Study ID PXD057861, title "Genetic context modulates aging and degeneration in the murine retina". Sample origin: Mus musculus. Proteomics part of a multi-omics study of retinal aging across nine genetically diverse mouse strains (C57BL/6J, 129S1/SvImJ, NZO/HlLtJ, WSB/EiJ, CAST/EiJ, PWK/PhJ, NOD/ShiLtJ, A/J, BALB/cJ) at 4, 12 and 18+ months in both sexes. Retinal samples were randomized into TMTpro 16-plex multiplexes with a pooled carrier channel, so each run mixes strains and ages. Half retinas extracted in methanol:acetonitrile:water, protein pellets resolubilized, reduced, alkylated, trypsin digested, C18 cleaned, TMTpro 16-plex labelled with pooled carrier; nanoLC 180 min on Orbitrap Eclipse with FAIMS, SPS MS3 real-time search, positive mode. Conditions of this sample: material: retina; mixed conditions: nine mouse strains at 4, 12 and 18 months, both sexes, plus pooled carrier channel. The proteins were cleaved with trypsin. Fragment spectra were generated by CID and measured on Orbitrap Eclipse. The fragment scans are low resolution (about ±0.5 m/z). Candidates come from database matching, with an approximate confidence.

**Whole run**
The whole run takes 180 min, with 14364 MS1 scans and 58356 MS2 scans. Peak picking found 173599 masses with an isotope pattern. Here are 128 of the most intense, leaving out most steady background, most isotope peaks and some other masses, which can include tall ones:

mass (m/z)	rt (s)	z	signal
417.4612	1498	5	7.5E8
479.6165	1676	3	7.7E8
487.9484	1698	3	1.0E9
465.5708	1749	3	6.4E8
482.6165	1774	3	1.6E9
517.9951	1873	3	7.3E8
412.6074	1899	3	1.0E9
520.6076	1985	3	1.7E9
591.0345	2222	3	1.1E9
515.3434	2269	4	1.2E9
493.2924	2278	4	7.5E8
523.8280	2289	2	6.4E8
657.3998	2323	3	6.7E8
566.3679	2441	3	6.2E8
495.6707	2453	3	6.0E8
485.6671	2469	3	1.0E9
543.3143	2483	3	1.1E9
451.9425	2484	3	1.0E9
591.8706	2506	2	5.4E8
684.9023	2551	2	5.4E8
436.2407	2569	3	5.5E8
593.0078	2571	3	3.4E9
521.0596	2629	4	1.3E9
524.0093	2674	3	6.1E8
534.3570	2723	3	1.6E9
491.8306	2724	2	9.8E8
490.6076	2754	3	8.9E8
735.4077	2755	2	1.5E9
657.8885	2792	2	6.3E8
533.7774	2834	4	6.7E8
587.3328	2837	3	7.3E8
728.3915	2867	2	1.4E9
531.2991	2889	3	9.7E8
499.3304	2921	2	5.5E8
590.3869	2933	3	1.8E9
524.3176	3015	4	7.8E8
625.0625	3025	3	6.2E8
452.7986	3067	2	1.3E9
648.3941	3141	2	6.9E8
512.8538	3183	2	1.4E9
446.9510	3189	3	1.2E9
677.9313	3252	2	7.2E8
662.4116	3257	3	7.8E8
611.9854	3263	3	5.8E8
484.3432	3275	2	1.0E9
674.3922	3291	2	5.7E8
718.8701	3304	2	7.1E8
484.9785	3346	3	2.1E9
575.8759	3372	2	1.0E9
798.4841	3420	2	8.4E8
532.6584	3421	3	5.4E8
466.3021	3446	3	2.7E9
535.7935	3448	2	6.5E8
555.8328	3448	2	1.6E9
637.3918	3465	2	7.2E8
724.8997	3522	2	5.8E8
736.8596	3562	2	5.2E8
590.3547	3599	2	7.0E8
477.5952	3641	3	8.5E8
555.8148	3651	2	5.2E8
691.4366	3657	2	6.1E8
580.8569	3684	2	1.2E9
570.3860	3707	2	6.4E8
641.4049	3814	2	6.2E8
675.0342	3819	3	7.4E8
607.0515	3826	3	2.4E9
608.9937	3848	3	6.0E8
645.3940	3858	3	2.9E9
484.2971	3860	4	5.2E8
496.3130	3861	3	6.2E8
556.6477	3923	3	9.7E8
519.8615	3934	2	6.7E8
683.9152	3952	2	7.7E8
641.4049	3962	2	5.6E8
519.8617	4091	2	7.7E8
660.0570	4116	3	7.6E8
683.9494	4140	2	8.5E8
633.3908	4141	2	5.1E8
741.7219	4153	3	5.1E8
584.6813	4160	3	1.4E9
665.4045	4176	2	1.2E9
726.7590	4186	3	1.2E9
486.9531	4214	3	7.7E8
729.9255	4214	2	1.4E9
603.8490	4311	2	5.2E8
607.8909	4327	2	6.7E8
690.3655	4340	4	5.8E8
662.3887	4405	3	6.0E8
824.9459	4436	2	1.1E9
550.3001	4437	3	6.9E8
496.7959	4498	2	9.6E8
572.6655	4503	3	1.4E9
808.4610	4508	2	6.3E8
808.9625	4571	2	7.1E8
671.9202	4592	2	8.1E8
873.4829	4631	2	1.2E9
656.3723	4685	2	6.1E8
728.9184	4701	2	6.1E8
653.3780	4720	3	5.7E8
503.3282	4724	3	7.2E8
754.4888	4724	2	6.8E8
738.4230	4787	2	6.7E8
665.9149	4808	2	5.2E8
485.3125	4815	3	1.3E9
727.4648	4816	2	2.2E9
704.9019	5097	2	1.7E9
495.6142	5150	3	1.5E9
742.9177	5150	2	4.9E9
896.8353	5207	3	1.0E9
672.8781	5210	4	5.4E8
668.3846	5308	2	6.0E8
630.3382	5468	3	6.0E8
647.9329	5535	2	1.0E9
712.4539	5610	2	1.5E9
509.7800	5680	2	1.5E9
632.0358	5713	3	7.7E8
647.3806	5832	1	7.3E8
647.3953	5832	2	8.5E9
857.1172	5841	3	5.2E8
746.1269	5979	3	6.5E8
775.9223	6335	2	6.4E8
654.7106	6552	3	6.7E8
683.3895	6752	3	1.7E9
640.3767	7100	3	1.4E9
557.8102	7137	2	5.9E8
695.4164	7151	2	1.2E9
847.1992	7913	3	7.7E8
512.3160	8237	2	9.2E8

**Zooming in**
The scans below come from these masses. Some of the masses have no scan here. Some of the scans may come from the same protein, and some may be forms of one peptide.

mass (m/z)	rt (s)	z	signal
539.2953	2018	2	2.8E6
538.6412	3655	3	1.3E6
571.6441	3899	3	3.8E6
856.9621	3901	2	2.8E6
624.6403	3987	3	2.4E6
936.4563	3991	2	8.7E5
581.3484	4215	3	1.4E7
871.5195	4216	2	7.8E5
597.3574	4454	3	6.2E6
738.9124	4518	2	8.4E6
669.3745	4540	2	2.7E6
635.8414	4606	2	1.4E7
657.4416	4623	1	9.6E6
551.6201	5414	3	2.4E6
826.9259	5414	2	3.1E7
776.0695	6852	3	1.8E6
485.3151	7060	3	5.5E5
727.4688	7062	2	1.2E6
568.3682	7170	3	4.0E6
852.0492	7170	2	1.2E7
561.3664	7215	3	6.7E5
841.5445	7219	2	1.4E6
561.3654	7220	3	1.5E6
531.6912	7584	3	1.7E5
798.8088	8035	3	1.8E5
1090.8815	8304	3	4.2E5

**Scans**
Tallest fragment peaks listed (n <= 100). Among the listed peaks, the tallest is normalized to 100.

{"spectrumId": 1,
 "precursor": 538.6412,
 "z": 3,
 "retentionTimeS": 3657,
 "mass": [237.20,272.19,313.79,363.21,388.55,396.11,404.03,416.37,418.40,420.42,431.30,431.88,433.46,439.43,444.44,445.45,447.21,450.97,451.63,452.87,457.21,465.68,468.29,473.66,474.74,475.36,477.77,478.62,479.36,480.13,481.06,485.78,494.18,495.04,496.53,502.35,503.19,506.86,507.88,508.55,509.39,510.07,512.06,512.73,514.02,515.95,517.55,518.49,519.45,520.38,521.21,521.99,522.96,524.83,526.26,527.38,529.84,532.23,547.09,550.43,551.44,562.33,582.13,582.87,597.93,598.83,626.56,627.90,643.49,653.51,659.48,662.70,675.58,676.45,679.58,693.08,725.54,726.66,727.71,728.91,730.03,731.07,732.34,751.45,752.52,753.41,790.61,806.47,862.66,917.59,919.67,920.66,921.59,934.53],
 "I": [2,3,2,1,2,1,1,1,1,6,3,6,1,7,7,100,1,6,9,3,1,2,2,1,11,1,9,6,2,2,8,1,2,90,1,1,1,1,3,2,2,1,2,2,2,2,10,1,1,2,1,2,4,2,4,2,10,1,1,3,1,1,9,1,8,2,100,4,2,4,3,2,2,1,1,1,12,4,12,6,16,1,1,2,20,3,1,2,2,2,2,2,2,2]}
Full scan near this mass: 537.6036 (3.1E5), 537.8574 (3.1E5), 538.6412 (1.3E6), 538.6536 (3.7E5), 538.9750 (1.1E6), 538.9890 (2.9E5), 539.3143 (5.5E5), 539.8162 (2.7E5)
Ion assignments: y6 626.56, y7 725.54, y8(2+) 431.88, b4 653.51, b5 752.52, b6(2+) 445.45, b7(2+) 495.04, y7 isotope 726.66, b5 isotope 753.41
Putative IDs:
#1 (tmtpro)-GYGAVHVPLSPGR - confident
Source protein: B9 domain-containing protein 1 (B9d1, Q9R1S0)

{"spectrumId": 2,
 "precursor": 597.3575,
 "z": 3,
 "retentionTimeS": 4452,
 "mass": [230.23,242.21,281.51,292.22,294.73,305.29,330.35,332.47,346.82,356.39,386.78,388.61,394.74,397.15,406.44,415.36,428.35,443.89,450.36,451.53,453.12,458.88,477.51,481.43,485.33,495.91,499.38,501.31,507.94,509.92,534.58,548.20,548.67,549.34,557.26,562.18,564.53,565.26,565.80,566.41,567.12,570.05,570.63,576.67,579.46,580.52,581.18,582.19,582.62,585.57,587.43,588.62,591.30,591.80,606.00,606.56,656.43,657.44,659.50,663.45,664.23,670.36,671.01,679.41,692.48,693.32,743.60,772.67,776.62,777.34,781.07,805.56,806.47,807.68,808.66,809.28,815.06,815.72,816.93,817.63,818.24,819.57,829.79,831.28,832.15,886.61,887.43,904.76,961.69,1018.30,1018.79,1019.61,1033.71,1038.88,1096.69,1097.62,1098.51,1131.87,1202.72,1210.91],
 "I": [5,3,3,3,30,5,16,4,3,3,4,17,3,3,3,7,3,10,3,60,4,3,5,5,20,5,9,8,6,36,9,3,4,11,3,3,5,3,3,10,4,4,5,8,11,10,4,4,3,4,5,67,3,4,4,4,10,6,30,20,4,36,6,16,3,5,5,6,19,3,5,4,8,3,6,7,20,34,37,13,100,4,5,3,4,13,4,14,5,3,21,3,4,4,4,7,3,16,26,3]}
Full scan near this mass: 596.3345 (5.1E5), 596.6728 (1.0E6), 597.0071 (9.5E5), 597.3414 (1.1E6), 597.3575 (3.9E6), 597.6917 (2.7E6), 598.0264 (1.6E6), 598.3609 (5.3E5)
Ion assignments: y1 451.53, y2 588.62, y2(2+) 294.73, y3 659.50, y3(2+) 330.35, y4 772.67, y5 829.79, y6 886.61, y8(2+) 564.53, b1 406.44, b2 477.51, b3 663.45, b4 776.62, b5 904.76, b6 961.69, b7 1018.79, b7(2+) 509.92, b8 1131.87, b8(2+) 566.41, b9 1202.72, b10(2+) 670.36, y6(2+) or b5-H2O(2+) 443.89, y6 isotope 887.43, b7 isotope 1019.61
Putative IDs:
#1 (tmtpro)-TAWLQGGLAHK(tmtpro) - confident
Source protein: Rod outer segment membrane protein 1 (Rom1, P32958)

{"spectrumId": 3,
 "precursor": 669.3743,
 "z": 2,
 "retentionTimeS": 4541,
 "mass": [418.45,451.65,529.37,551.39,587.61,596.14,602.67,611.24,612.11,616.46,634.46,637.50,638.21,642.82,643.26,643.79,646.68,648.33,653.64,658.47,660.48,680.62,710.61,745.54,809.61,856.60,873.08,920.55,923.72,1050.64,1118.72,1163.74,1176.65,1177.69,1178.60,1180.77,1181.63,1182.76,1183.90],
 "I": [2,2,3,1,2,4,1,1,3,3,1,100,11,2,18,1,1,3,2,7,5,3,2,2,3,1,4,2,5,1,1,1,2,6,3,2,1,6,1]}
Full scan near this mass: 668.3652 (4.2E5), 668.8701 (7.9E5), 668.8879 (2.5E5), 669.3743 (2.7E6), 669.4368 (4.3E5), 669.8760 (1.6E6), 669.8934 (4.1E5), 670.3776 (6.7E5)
Ion assignments: y4 529.37, y5 658.47, y7 920.55, b3 680.62, b4 809.61, p-H2O(2+) 660.48
Putative IDs:
#1 (tmtpro)-LM(ox)DELQLR - fairly confident
Source protein: Rod outer segment membrane protein 1 (Rom1, P32958)

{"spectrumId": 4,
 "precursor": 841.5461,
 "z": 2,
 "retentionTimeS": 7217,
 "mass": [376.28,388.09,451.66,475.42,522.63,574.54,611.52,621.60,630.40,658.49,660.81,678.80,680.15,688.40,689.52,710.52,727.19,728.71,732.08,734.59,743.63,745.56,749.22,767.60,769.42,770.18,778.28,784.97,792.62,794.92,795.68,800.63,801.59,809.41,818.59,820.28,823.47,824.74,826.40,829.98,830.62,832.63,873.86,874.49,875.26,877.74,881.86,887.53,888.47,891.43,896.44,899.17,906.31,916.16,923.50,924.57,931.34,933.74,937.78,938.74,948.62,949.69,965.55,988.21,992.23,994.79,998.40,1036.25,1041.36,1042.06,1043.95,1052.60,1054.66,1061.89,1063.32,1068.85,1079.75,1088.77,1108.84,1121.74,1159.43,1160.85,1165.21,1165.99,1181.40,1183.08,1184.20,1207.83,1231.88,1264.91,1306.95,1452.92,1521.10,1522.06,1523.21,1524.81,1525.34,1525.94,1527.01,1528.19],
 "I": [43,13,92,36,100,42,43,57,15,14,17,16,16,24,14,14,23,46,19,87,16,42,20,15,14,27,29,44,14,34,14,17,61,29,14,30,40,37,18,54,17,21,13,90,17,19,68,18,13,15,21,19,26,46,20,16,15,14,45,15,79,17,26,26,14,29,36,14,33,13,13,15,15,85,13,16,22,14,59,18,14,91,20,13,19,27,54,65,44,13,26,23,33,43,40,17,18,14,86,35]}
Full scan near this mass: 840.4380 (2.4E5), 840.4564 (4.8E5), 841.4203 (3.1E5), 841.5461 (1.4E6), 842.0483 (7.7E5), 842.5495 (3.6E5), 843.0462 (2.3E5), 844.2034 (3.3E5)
Ion assignments: y1 451.66, y2 522.63, y3 621.60, y4 734.59, y5 881.86, y6 994.79, y7 1108.84, y8 1207.83, y9 1306.95, b1 376.28, b2 475.42, b3 574.54, b4 688.40, b5 801.59, b6 948.62, b7 1061.89, b8 1160.85, b9 1231.88, p-H2O(2+) 832.63, b6 isotope 949.69
Putative IDs:
#1 (tmtpro)-AVVNLFLVAK(tmtpro) - confident
Source protein: Vesicular inhibitory amino acid transporter (Slc32a1, O35633)

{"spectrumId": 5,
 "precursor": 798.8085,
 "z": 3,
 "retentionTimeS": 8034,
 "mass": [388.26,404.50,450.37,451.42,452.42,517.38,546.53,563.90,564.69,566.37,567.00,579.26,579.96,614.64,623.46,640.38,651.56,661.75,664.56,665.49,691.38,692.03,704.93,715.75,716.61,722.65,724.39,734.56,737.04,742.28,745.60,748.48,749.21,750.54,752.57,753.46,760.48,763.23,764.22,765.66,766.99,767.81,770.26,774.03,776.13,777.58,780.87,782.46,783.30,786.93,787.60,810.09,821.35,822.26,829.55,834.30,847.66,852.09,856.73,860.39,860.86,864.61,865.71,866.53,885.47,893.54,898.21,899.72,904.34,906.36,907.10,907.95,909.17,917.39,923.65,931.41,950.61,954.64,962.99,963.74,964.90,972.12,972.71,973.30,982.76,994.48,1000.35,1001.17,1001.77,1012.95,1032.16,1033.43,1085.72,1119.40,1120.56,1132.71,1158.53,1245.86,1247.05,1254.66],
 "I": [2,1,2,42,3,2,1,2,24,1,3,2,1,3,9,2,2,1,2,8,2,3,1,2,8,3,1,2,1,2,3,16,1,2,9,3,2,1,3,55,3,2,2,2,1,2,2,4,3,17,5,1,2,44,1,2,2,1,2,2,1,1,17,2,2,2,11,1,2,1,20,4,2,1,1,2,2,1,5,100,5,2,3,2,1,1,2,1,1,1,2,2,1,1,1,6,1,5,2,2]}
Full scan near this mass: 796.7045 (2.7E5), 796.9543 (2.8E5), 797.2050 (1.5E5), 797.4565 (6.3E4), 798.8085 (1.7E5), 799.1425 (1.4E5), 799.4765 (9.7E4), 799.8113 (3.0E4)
Ion assignments: y1 451.42, y2 564.69, y3 665.49, y4 752.57, y5 865.71, b8 1132.71, b12(2+) 765.66, b13(2+) 822.26, b16(2+) 972.71, y4-H2O 734.56, y5-H2O 847.66, b15-H2O(2+) 907.10, b16-H2O(2+) 963.74, y1 isotope 452.42, y4 isotope 753.46, y5 isotope 866.53
Putative IDs:
#1 (tmtpro)-VLTGNDEVIGQVLSTLK(tmtpro) - confident
Source protein: V-type proton ATPase subunit S1 (Atp6ap1, Q9R1Q9)

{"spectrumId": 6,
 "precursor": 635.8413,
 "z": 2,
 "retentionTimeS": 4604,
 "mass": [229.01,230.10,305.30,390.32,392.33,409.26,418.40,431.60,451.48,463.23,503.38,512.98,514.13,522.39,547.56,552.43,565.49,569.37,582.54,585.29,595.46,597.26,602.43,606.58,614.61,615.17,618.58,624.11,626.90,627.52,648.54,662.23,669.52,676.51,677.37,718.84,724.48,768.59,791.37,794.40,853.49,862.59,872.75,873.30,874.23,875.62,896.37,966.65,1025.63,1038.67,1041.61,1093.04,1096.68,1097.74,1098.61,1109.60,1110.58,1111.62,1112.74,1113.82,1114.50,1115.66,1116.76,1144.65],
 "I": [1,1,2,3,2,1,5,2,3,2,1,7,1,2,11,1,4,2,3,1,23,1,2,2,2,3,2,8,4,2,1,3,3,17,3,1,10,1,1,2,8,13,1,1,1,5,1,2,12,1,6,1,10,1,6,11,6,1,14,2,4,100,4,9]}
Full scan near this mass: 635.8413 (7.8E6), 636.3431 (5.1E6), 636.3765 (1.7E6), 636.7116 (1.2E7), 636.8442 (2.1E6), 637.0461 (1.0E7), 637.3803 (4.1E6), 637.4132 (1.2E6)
Ion assignments: y4 595.46, y5 724.48, y6 853.49, b1 418.40, b2 547.56, b3 676.51, b4 862.59, b5 1025.63, b6 1096.68, y3-NH3 392.33, a1 390.32, p-H2O(2+) 626.90, b3 isotope 677.37, b6 isotope 1097.74
Putative IDs:
#1 (tmtpro)-LEEWYAR - confident
Source protein: Clathrin light chain A (Clta, O08585)

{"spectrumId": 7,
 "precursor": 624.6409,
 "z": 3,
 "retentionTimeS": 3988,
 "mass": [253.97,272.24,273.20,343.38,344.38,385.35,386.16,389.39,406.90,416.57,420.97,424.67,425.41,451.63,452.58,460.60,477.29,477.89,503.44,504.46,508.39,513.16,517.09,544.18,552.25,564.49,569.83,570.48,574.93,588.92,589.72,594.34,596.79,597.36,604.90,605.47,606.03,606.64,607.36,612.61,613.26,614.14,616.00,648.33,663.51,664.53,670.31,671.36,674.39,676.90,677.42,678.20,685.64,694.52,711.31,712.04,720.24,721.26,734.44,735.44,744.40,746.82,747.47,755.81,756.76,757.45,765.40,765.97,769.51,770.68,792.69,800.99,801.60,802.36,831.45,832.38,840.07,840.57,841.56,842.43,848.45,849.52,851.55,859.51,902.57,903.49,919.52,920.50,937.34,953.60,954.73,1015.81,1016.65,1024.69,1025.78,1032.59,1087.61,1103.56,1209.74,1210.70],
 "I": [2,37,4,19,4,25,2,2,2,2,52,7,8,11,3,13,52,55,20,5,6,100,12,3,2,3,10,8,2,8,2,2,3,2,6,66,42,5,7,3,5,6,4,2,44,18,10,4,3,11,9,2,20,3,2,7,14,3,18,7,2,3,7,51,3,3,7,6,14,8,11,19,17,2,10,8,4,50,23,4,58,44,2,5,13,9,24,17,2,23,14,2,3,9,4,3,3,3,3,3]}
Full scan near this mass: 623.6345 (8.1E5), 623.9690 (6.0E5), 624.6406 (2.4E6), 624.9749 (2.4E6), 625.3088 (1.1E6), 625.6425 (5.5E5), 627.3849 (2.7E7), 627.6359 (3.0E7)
Ion assignments: y2 272.24, y3 343.38, y4 503.44, y5 663.51, y6 734.44, y7 848.45, y8 919.52, y8(2+) 460.60, y9 1032.59, y9(2+) 517.09, y10 1103.56, b3 670.31, b4 769.51, b4(2+) 385.35, b5 840.57, b5(2+) 420.97, b6 953.60, b7 1024.69, b7(2+) 513.16, b8(2+) 569.83, b9 1209.74, b9(2+) 605.47, b10(2+) 685.64, b12(2+) 800.99, y7-NH3 831.45, y4 isotope 504.46, y5 isotope 664.53, b3 isotope 671.36, y6 isotope 735.44, b4 isotope 770.68, b5 isotope 841.56, y8 isotope 920.50, b6 isotope 954.73, b7 isotope 1025.78
Putative IDs:
#1 (tmtpro)-DSYVAIANAC(cam)C(cam)APR - confident
Source protein: Vesicular inhibitory amino acid transporter (Slc32a1, O35633)

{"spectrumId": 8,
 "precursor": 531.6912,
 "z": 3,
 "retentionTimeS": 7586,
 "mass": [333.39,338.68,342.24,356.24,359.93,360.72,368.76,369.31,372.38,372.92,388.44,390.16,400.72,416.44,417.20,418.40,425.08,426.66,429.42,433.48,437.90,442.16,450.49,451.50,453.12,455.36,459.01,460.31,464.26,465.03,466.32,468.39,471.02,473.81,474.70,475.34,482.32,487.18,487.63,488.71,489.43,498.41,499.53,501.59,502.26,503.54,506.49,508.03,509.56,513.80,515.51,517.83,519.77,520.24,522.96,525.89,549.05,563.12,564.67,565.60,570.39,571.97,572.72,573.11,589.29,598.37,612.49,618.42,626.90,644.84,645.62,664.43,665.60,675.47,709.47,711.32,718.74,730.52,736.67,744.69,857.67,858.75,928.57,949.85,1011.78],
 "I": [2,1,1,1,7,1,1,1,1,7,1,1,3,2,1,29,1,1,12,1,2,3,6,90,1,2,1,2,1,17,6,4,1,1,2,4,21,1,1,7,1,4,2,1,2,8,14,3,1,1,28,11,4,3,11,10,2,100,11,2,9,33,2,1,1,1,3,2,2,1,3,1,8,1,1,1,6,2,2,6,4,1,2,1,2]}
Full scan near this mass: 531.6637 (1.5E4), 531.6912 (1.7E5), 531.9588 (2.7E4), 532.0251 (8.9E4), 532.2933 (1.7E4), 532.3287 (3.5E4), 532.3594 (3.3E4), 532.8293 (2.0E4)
Ion assignments: y1 451.50, y2 564.67, y3 665.60, y3(2+) 333.39, b1 418.40, b3 645.62, b4 744.69, b4(2+) 372.92, b5 857.67, b5(2+) 429.42, b6(2+) 465.03, b7(2+) 515.51, b8(2+) 571.97, y4-H2O(2+) 359.93, y5-H2O(2+) 416.44, y7-H2O(2+) 522.96, b7-H2O(2+) 506.49, b8-H2O(2+) 563.12, a2 503.54, p-H2O(3+) 525.89, y2 isotope 565.60, b5 isotope 858.75
Putative IDs:
#1 (tmtpro)-LLNVLATIK(tmtpro) - confident
Source protein: Glycosaminoglycan xylosylkinase (Fam20b, Q8VCS3)

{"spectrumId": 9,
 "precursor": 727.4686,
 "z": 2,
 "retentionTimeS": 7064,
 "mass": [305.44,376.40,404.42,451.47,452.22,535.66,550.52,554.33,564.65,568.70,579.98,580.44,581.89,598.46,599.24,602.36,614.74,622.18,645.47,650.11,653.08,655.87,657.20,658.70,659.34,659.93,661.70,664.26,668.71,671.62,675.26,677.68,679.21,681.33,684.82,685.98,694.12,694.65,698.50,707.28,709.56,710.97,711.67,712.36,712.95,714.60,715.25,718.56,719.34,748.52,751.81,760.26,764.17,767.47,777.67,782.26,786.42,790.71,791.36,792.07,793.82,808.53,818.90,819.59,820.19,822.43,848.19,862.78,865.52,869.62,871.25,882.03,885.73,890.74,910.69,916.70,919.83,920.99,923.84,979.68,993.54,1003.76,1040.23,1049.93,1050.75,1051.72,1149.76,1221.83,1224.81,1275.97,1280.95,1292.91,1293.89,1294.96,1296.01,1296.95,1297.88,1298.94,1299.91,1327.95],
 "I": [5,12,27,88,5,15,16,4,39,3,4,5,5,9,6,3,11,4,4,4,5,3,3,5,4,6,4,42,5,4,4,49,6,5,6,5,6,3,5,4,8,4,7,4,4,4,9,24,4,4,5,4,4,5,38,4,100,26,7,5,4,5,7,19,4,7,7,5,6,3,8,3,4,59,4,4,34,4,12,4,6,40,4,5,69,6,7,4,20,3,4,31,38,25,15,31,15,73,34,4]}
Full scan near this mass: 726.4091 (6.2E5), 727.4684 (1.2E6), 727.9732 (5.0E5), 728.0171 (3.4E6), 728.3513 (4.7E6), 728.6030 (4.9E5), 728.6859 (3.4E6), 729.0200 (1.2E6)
Ion assignments: y1 451.47, y2 564.65, y3 677.68, y4 790.71, y5 919.83, y6 1050.75, b1 404.42, b2 535.66, b3 664.26, b4 777.67, b5 890.74, b6 1003.76, a1 376.40, p-H2O(2+) 718.56, y5 isotope 920.99, y6 isotope 1051.72
Putative IDs:
#1 (tmtpro)-VMELLLK(tmtpro) - confident
Source protein: Ankyrin-3 (Ank3, G5E8K5) (or a close relative)

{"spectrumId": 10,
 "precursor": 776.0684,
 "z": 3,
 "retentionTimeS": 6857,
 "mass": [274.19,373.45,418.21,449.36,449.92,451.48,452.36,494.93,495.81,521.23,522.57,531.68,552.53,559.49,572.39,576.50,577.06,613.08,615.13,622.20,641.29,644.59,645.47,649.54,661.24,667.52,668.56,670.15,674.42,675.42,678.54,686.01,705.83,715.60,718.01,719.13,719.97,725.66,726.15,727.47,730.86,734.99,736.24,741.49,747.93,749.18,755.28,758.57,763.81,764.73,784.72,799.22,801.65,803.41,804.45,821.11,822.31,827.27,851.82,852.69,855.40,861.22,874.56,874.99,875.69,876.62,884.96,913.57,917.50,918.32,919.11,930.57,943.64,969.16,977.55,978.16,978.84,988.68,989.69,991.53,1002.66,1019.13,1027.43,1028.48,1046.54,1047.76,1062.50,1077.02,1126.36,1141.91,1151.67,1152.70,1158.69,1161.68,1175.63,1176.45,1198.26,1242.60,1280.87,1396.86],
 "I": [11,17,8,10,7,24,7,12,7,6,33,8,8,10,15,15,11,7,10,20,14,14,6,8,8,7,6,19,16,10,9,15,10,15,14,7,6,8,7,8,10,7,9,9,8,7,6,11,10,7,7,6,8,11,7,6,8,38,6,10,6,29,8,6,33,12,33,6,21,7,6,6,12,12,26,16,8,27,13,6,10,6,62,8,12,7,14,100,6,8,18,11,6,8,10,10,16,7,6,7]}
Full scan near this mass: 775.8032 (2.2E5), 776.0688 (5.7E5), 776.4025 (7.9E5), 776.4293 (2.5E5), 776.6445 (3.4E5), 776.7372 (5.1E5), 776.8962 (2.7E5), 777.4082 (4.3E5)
Ion assignments: y2 274.19, y3 373.45, y5 559.49, y6 674.42, y7 803.41, y8 917.50, y9 1046.54, y10 1175.63, y11(2+) 670.15, b3 644.59, b4 715.60, b6 988.68, b7 1151.67, b8 1280.87, b8(2+) 641.29, b11(2+) 827.27, b14(2+) 977.55, b15(2+) 1027.43, b16(2+) 1077.02, b5 or b12-H2O(2+) 875.69, b3 isotope 645.47, y7 isotope 804.45, y8 isotope 918.32, b6 isotope 989.69, b7 isotope 1152.70
Putative IDs:
#1 (tmtpro)-ILIAC(cam)LYEENEDGEVVR - confident
Source protein: Vesicular inhibitory amino acid transporter (Slc32a1, O35633)

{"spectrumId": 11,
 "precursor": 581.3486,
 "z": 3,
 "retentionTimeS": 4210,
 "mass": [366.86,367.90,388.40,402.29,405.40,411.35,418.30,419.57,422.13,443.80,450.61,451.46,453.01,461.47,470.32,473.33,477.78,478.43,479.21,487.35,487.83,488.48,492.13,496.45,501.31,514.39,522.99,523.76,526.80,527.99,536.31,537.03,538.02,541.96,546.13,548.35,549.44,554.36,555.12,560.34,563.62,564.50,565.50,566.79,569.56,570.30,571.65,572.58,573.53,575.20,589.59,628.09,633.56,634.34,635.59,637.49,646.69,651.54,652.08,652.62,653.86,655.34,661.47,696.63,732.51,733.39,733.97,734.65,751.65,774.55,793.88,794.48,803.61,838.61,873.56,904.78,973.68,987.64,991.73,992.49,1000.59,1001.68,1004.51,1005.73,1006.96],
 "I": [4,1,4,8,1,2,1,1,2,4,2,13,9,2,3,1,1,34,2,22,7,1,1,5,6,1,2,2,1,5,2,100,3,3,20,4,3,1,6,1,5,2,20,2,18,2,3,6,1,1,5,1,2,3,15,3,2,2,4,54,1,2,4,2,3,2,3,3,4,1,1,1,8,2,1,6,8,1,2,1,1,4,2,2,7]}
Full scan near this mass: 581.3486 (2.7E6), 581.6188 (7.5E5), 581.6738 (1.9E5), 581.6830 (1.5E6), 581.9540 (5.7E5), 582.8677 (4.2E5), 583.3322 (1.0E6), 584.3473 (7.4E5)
Ion assignments: y1 451.46, y2 565.50, y3 652.62, y4 751.65, b3 633.56, b4 732.51, b5 803.61, b5(2+) 402.29, b6 904.78, b6(2+) 453.01, b7 991.73, b7(2+) 496.45, b8(2+) 546.13, b7-H2O 973.68, b7-H2O(2+) 487.35, b8-H2O(2+) 537.03, b4 isotope 733.39
Putative IDs:
#1 (tmtpro)-LTNVATSVSNK(tmtpro) - confident
Source protein: Vesicular inhibitory amino acid transporter (Slc32a1, O35633)

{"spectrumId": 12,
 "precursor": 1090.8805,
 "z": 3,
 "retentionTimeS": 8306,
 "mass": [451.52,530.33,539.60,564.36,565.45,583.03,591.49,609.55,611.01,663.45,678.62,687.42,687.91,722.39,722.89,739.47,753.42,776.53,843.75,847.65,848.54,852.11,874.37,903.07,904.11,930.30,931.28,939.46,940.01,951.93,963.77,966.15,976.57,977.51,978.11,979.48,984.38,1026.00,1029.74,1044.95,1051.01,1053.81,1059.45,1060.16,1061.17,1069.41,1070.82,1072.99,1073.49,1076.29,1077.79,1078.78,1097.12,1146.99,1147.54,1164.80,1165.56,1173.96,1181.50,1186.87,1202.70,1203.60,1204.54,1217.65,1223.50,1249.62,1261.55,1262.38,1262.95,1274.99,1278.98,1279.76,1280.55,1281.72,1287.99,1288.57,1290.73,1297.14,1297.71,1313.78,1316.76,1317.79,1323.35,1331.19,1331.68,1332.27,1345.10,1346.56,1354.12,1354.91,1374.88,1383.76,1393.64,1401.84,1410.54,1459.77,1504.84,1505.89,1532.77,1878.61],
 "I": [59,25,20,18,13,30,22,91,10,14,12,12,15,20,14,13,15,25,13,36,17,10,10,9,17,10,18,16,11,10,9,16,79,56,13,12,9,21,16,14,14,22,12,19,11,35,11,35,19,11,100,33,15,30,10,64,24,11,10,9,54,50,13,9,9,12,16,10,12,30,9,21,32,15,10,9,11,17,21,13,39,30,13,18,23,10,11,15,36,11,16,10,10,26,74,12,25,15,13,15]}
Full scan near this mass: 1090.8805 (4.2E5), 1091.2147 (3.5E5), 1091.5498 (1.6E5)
Ion assignments: y1 451.52, y3 609.55, y7 1077.79, y7(2+) 539.60, y8 1164.80, y8(2+) 583.03, y9 1279.76, b3 663.45, b4 776.53, b5 847.65, b6 976.57, b8 1202.70, b9 1316.76, b11 1504.84, b16(2+) 1053.81, b17(2+) 1097.12, b20(2+) 1274.99, b21(2+) 1331.19, b23(2+) 1410.54, y3-H2O 591.49, y10-H2O 1374.88, b5 isotope 848.54, b6 isotope 977.51, y7 isotope 1078.78, b8 isotope 1203.60, b9 isotope 1317.79, b11 isotope 1505.89
Putative IDs:
#1 (tmtpro)-NEDLAELLNGMDEELDSPEELGTK(tmtpro) picked at isotope +1 - fairly confident
#2 (tmtpro)-NEDLAELLN(deam)GMDEELDSPEELGTK(tmtpro) - doubtful
Deamidation and a 13C precursor both add about 1 Da.
Source protein: Ankyrin-3 (Ank3, G5E8K5)

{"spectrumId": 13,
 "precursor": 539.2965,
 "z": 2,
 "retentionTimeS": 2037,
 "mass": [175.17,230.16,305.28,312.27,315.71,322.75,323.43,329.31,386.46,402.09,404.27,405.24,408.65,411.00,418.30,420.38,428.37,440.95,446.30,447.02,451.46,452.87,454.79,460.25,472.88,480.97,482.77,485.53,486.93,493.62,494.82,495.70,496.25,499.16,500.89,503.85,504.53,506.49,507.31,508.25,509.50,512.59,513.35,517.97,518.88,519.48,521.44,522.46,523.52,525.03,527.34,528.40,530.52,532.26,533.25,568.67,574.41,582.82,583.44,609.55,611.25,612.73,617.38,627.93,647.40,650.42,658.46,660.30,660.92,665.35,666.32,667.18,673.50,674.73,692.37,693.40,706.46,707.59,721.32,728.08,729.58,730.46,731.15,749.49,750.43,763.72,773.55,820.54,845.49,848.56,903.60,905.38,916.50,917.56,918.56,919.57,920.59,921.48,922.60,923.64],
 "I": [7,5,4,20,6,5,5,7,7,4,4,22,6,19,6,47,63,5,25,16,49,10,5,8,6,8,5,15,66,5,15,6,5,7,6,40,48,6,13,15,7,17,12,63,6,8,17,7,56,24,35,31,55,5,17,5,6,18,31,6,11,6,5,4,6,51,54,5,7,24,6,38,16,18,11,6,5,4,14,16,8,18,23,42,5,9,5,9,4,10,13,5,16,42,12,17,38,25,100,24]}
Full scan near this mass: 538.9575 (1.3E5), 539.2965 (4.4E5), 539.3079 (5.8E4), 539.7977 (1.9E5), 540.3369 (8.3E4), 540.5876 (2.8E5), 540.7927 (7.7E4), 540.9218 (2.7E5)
Ion assignments: y1 175.17, y3 329.31, y4 428.37, y6 658.46, b1 420.38, b2 521.44, b3 650.42, b4 749.49, b6 903.60, y3-NH3 312.27, p-H2O(2+) 530.52, b2 isotope 522.46, b4 isotope 750.43
Putative IDs:
#1 (tmtpro)-DTEVPGR - leaning
Source protein: Rod outer segment membrane protein 1 (Rom1, P32958), if the peptide is right

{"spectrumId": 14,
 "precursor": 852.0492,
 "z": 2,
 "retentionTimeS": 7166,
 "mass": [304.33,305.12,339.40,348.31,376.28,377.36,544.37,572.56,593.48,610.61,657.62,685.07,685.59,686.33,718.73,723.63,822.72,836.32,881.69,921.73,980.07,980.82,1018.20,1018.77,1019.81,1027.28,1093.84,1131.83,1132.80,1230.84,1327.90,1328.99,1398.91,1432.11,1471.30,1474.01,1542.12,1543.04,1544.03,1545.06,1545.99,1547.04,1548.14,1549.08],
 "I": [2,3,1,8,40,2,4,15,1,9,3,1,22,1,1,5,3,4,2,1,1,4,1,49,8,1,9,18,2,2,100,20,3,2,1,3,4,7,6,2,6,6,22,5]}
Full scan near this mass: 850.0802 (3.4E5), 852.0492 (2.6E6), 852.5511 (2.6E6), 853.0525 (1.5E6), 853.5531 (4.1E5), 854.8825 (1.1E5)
Ion assignments: y5 610.61, y6 723.63, y7 822.72, y9 1018.77, y10 1131.83, y12 1327.90, b1 376.28, b3 572.56, b4 685.59, b6 881.69, b7 980.82, b8 1093.84, b11 1432.11, a1 348.31, a3 544.37, a4 657.62, b1 isotope 377.36, y9 isotope 1019.81, y10 isotope 1132.80, y12 isotope 1328.99
Putative IDs:
#1 (tmtpro)-APVLPVVLPLQPR - confident
Source protein: Rod outer segment membrane protein 1 (Rom1, P32958)

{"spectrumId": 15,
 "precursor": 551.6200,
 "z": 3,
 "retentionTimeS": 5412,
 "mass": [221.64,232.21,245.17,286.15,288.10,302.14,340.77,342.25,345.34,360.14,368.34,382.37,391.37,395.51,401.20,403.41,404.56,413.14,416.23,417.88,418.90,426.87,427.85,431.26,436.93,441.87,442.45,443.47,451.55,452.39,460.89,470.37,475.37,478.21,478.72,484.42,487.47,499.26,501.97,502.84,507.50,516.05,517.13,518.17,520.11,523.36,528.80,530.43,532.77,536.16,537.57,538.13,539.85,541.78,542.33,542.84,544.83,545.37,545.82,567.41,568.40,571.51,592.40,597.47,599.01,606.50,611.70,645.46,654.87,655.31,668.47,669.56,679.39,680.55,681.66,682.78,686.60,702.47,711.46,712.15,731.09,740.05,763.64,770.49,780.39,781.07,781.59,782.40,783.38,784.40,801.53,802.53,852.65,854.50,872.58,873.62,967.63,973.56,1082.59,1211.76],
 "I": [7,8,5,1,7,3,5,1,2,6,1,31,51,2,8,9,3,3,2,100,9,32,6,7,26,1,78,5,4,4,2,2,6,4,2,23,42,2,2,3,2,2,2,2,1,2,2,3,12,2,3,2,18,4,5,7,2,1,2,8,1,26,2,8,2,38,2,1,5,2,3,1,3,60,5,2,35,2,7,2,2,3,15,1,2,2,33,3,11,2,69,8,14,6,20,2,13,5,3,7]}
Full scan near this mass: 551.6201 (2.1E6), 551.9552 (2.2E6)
Ion assignments: y2 232.21, y3 345.34, y4 442.45, y5 571.51, y6 686.60, y7 801.53, y8 872.58, y8(2+) 436.93, y9 973.56, y9(2+) 487.47, b1 452.39, b2 567.41, b3 680.55, b4 781.59, b4(2+) 391.37, b5 852.65, b5(2+) 426.87, b6 967.63, b6(2+) 484.42, b7 1082.59, b8 1211.76, b8(2+) 606.50, b11(2+) 740.05, y6-H2O 668.47, b4-H2O 763.64, b6-H2O(2+) 475.37, b7-H2O(2+) 532.77, b8-H2O(2+) 597.47, b10-H2O(2+) 702.47, y4 isotope 443.47, b2 isotope 568.40, y6-H2O isotope 669.56, b3 isotope 681.66, b4 isotope 782.40, y7 isotope 802.53, y8 isotope 873.62
Putative IDs:
#1 (tmtpro)-FDITADDEPLGR - confident
Source protein: Peptidyl-prolyl cis-trans isomerase A (Ppia, P17742)

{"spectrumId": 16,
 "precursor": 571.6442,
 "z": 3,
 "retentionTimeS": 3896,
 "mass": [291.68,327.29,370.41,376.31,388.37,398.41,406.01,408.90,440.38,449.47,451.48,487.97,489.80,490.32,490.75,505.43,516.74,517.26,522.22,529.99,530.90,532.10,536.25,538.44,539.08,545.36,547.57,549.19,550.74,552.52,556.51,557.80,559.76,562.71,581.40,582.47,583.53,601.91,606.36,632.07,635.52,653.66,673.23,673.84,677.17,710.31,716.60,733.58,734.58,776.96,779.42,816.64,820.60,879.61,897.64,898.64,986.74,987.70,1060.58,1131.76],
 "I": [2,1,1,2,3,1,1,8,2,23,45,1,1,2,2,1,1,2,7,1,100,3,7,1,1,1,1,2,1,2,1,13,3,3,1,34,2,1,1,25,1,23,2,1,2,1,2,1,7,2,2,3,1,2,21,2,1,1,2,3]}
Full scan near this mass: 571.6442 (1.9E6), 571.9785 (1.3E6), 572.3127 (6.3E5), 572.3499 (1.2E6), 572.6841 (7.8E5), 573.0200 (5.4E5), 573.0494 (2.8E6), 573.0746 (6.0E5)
Ion assignments: y1 451.48, y2 582.47, y3 653.66, y4 816.64, y4(2+) 408.90, y5(2+) 490.32, b4 734.58, b5 897.64, b6 1060.58, b6(2+) 530.90, b7 1131.76, b8(2+) 632.07, b5-H2O 879.61, a2 or b5(2+) 449.47, y2 isotope 583.53, b5 isotope 898.64
Putative IDs:
#1 (tmtpro)-ATEQYYAMK(tmtpro) - confident
Source protein: cAMP-dependent protein kinase catalytic subunit beta (Prkacb, P68181)

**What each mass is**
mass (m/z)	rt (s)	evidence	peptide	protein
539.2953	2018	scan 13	(tmtpro)-DTEVPGR (uncertain)	Rom1, if the peptide is right
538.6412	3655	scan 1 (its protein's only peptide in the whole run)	(tmtpro)-GYGAVHVPLSPGR	B9d1 (rests on one peptide)
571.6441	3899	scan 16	(tmtpro)-ATEQYYAMK(tmtpro)	Prkacb
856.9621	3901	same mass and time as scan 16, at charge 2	(tmtpro)-ATEQYYAMK(tmtpro)	Prkacb
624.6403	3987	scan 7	(tmtpro)-DSYVAIANAC(cam)C(cam)APR	Slc32a1
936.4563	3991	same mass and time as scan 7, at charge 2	(tmtpro)-DSYVAIANAC(cam)C(cam)APR	Slc32a1
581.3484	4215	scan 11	(tmtpro)-LTNVATSVSNK(tmtpro)	Slc32a1
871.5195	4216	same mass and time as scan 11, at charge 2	(tmtpro)-LTNVATSVSNK(tmtpro)	Slc32a1
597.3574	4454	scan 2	(tmtpro)-TAWLQGGLAHK(tmtpro)	Rom1
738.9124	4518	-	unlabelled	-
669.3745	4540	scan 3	(tmtpro)-LM(ox)DELQLR	Rom1
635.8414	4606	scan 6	(tmtpro)-LEEWYAR	Clta
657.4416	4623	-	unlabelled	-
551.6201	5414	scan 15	(tmtpro)-FDITADDEPLGR	Ppia
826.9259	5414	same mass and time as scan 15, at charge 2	(tmtpro)-FDITADDEPLGR	Ppia
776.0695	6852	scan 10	(tmtpro)-ILIAC(cam)LYEENEDGEVVR	Slc32a1
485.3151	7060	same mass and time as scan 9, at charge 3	(tmtpro)-VMELLLK(tmtpro)	Ank3 (or a close relative)
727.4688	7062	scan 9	(tmtpro)-VMELLLK(tmtpro)	Ank3 (or a close relative)
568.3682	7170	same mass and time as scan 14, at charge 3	(tmtpro)-APVLPVVLPLQPR	Rom1
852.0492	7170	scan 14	(tmtpro)-APVLPVVLPLQPR	Rom1
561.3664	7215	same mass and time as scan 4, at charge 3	(tmtpro)-AVVNLFLVAK(tmtpro)	Slc32a1
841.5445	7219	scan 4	(tmtpro)-AVVNLFLVAK(tmtpro)	Slc32a1
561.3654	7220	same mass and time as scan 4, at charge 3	(tmtpro)-AVVNLFLVAK(tmtpro)	Slc32a1
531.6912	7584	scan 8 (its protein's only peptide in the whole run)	(tmtpro)-LLNVLATIK(tmtpro)	Fam20b (rests on one peptide)
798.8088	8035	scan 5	(tmtpro)-VLTGNDEVIGQVLSTLK(tmtpro)	Atp6ap1
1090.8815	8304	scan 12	(tmtpro)-NEDLAELLNGMDEELDSPEELGTK(tmtpro) picked at isotope +1	Ank3

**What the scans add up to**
- Scans 2, 3 and 14: 3 peptides of Rod outer segment membrane protein 1 (Rom1, P32958). These scans cover residues 2-14, 158-165 and 321-331 of its 351 residues. Scan 13 may belong here too.
- Scans 4, 7, 10 and 11: 4 peptides of Vesicular inhibitory amino acid transporter (Slc32a1, O35633). These scans cover residues 9-19, 165-181, 184-197 and 380-389 of its 525 residues.
- Scans 9 and 12: 2 peptides of Ankyrin-3 (Ank3, G5E8K5). These scans cover residues 398-404 and 1098-1121 of its 1961 residues. 1 of the peptides could also come from a close relative.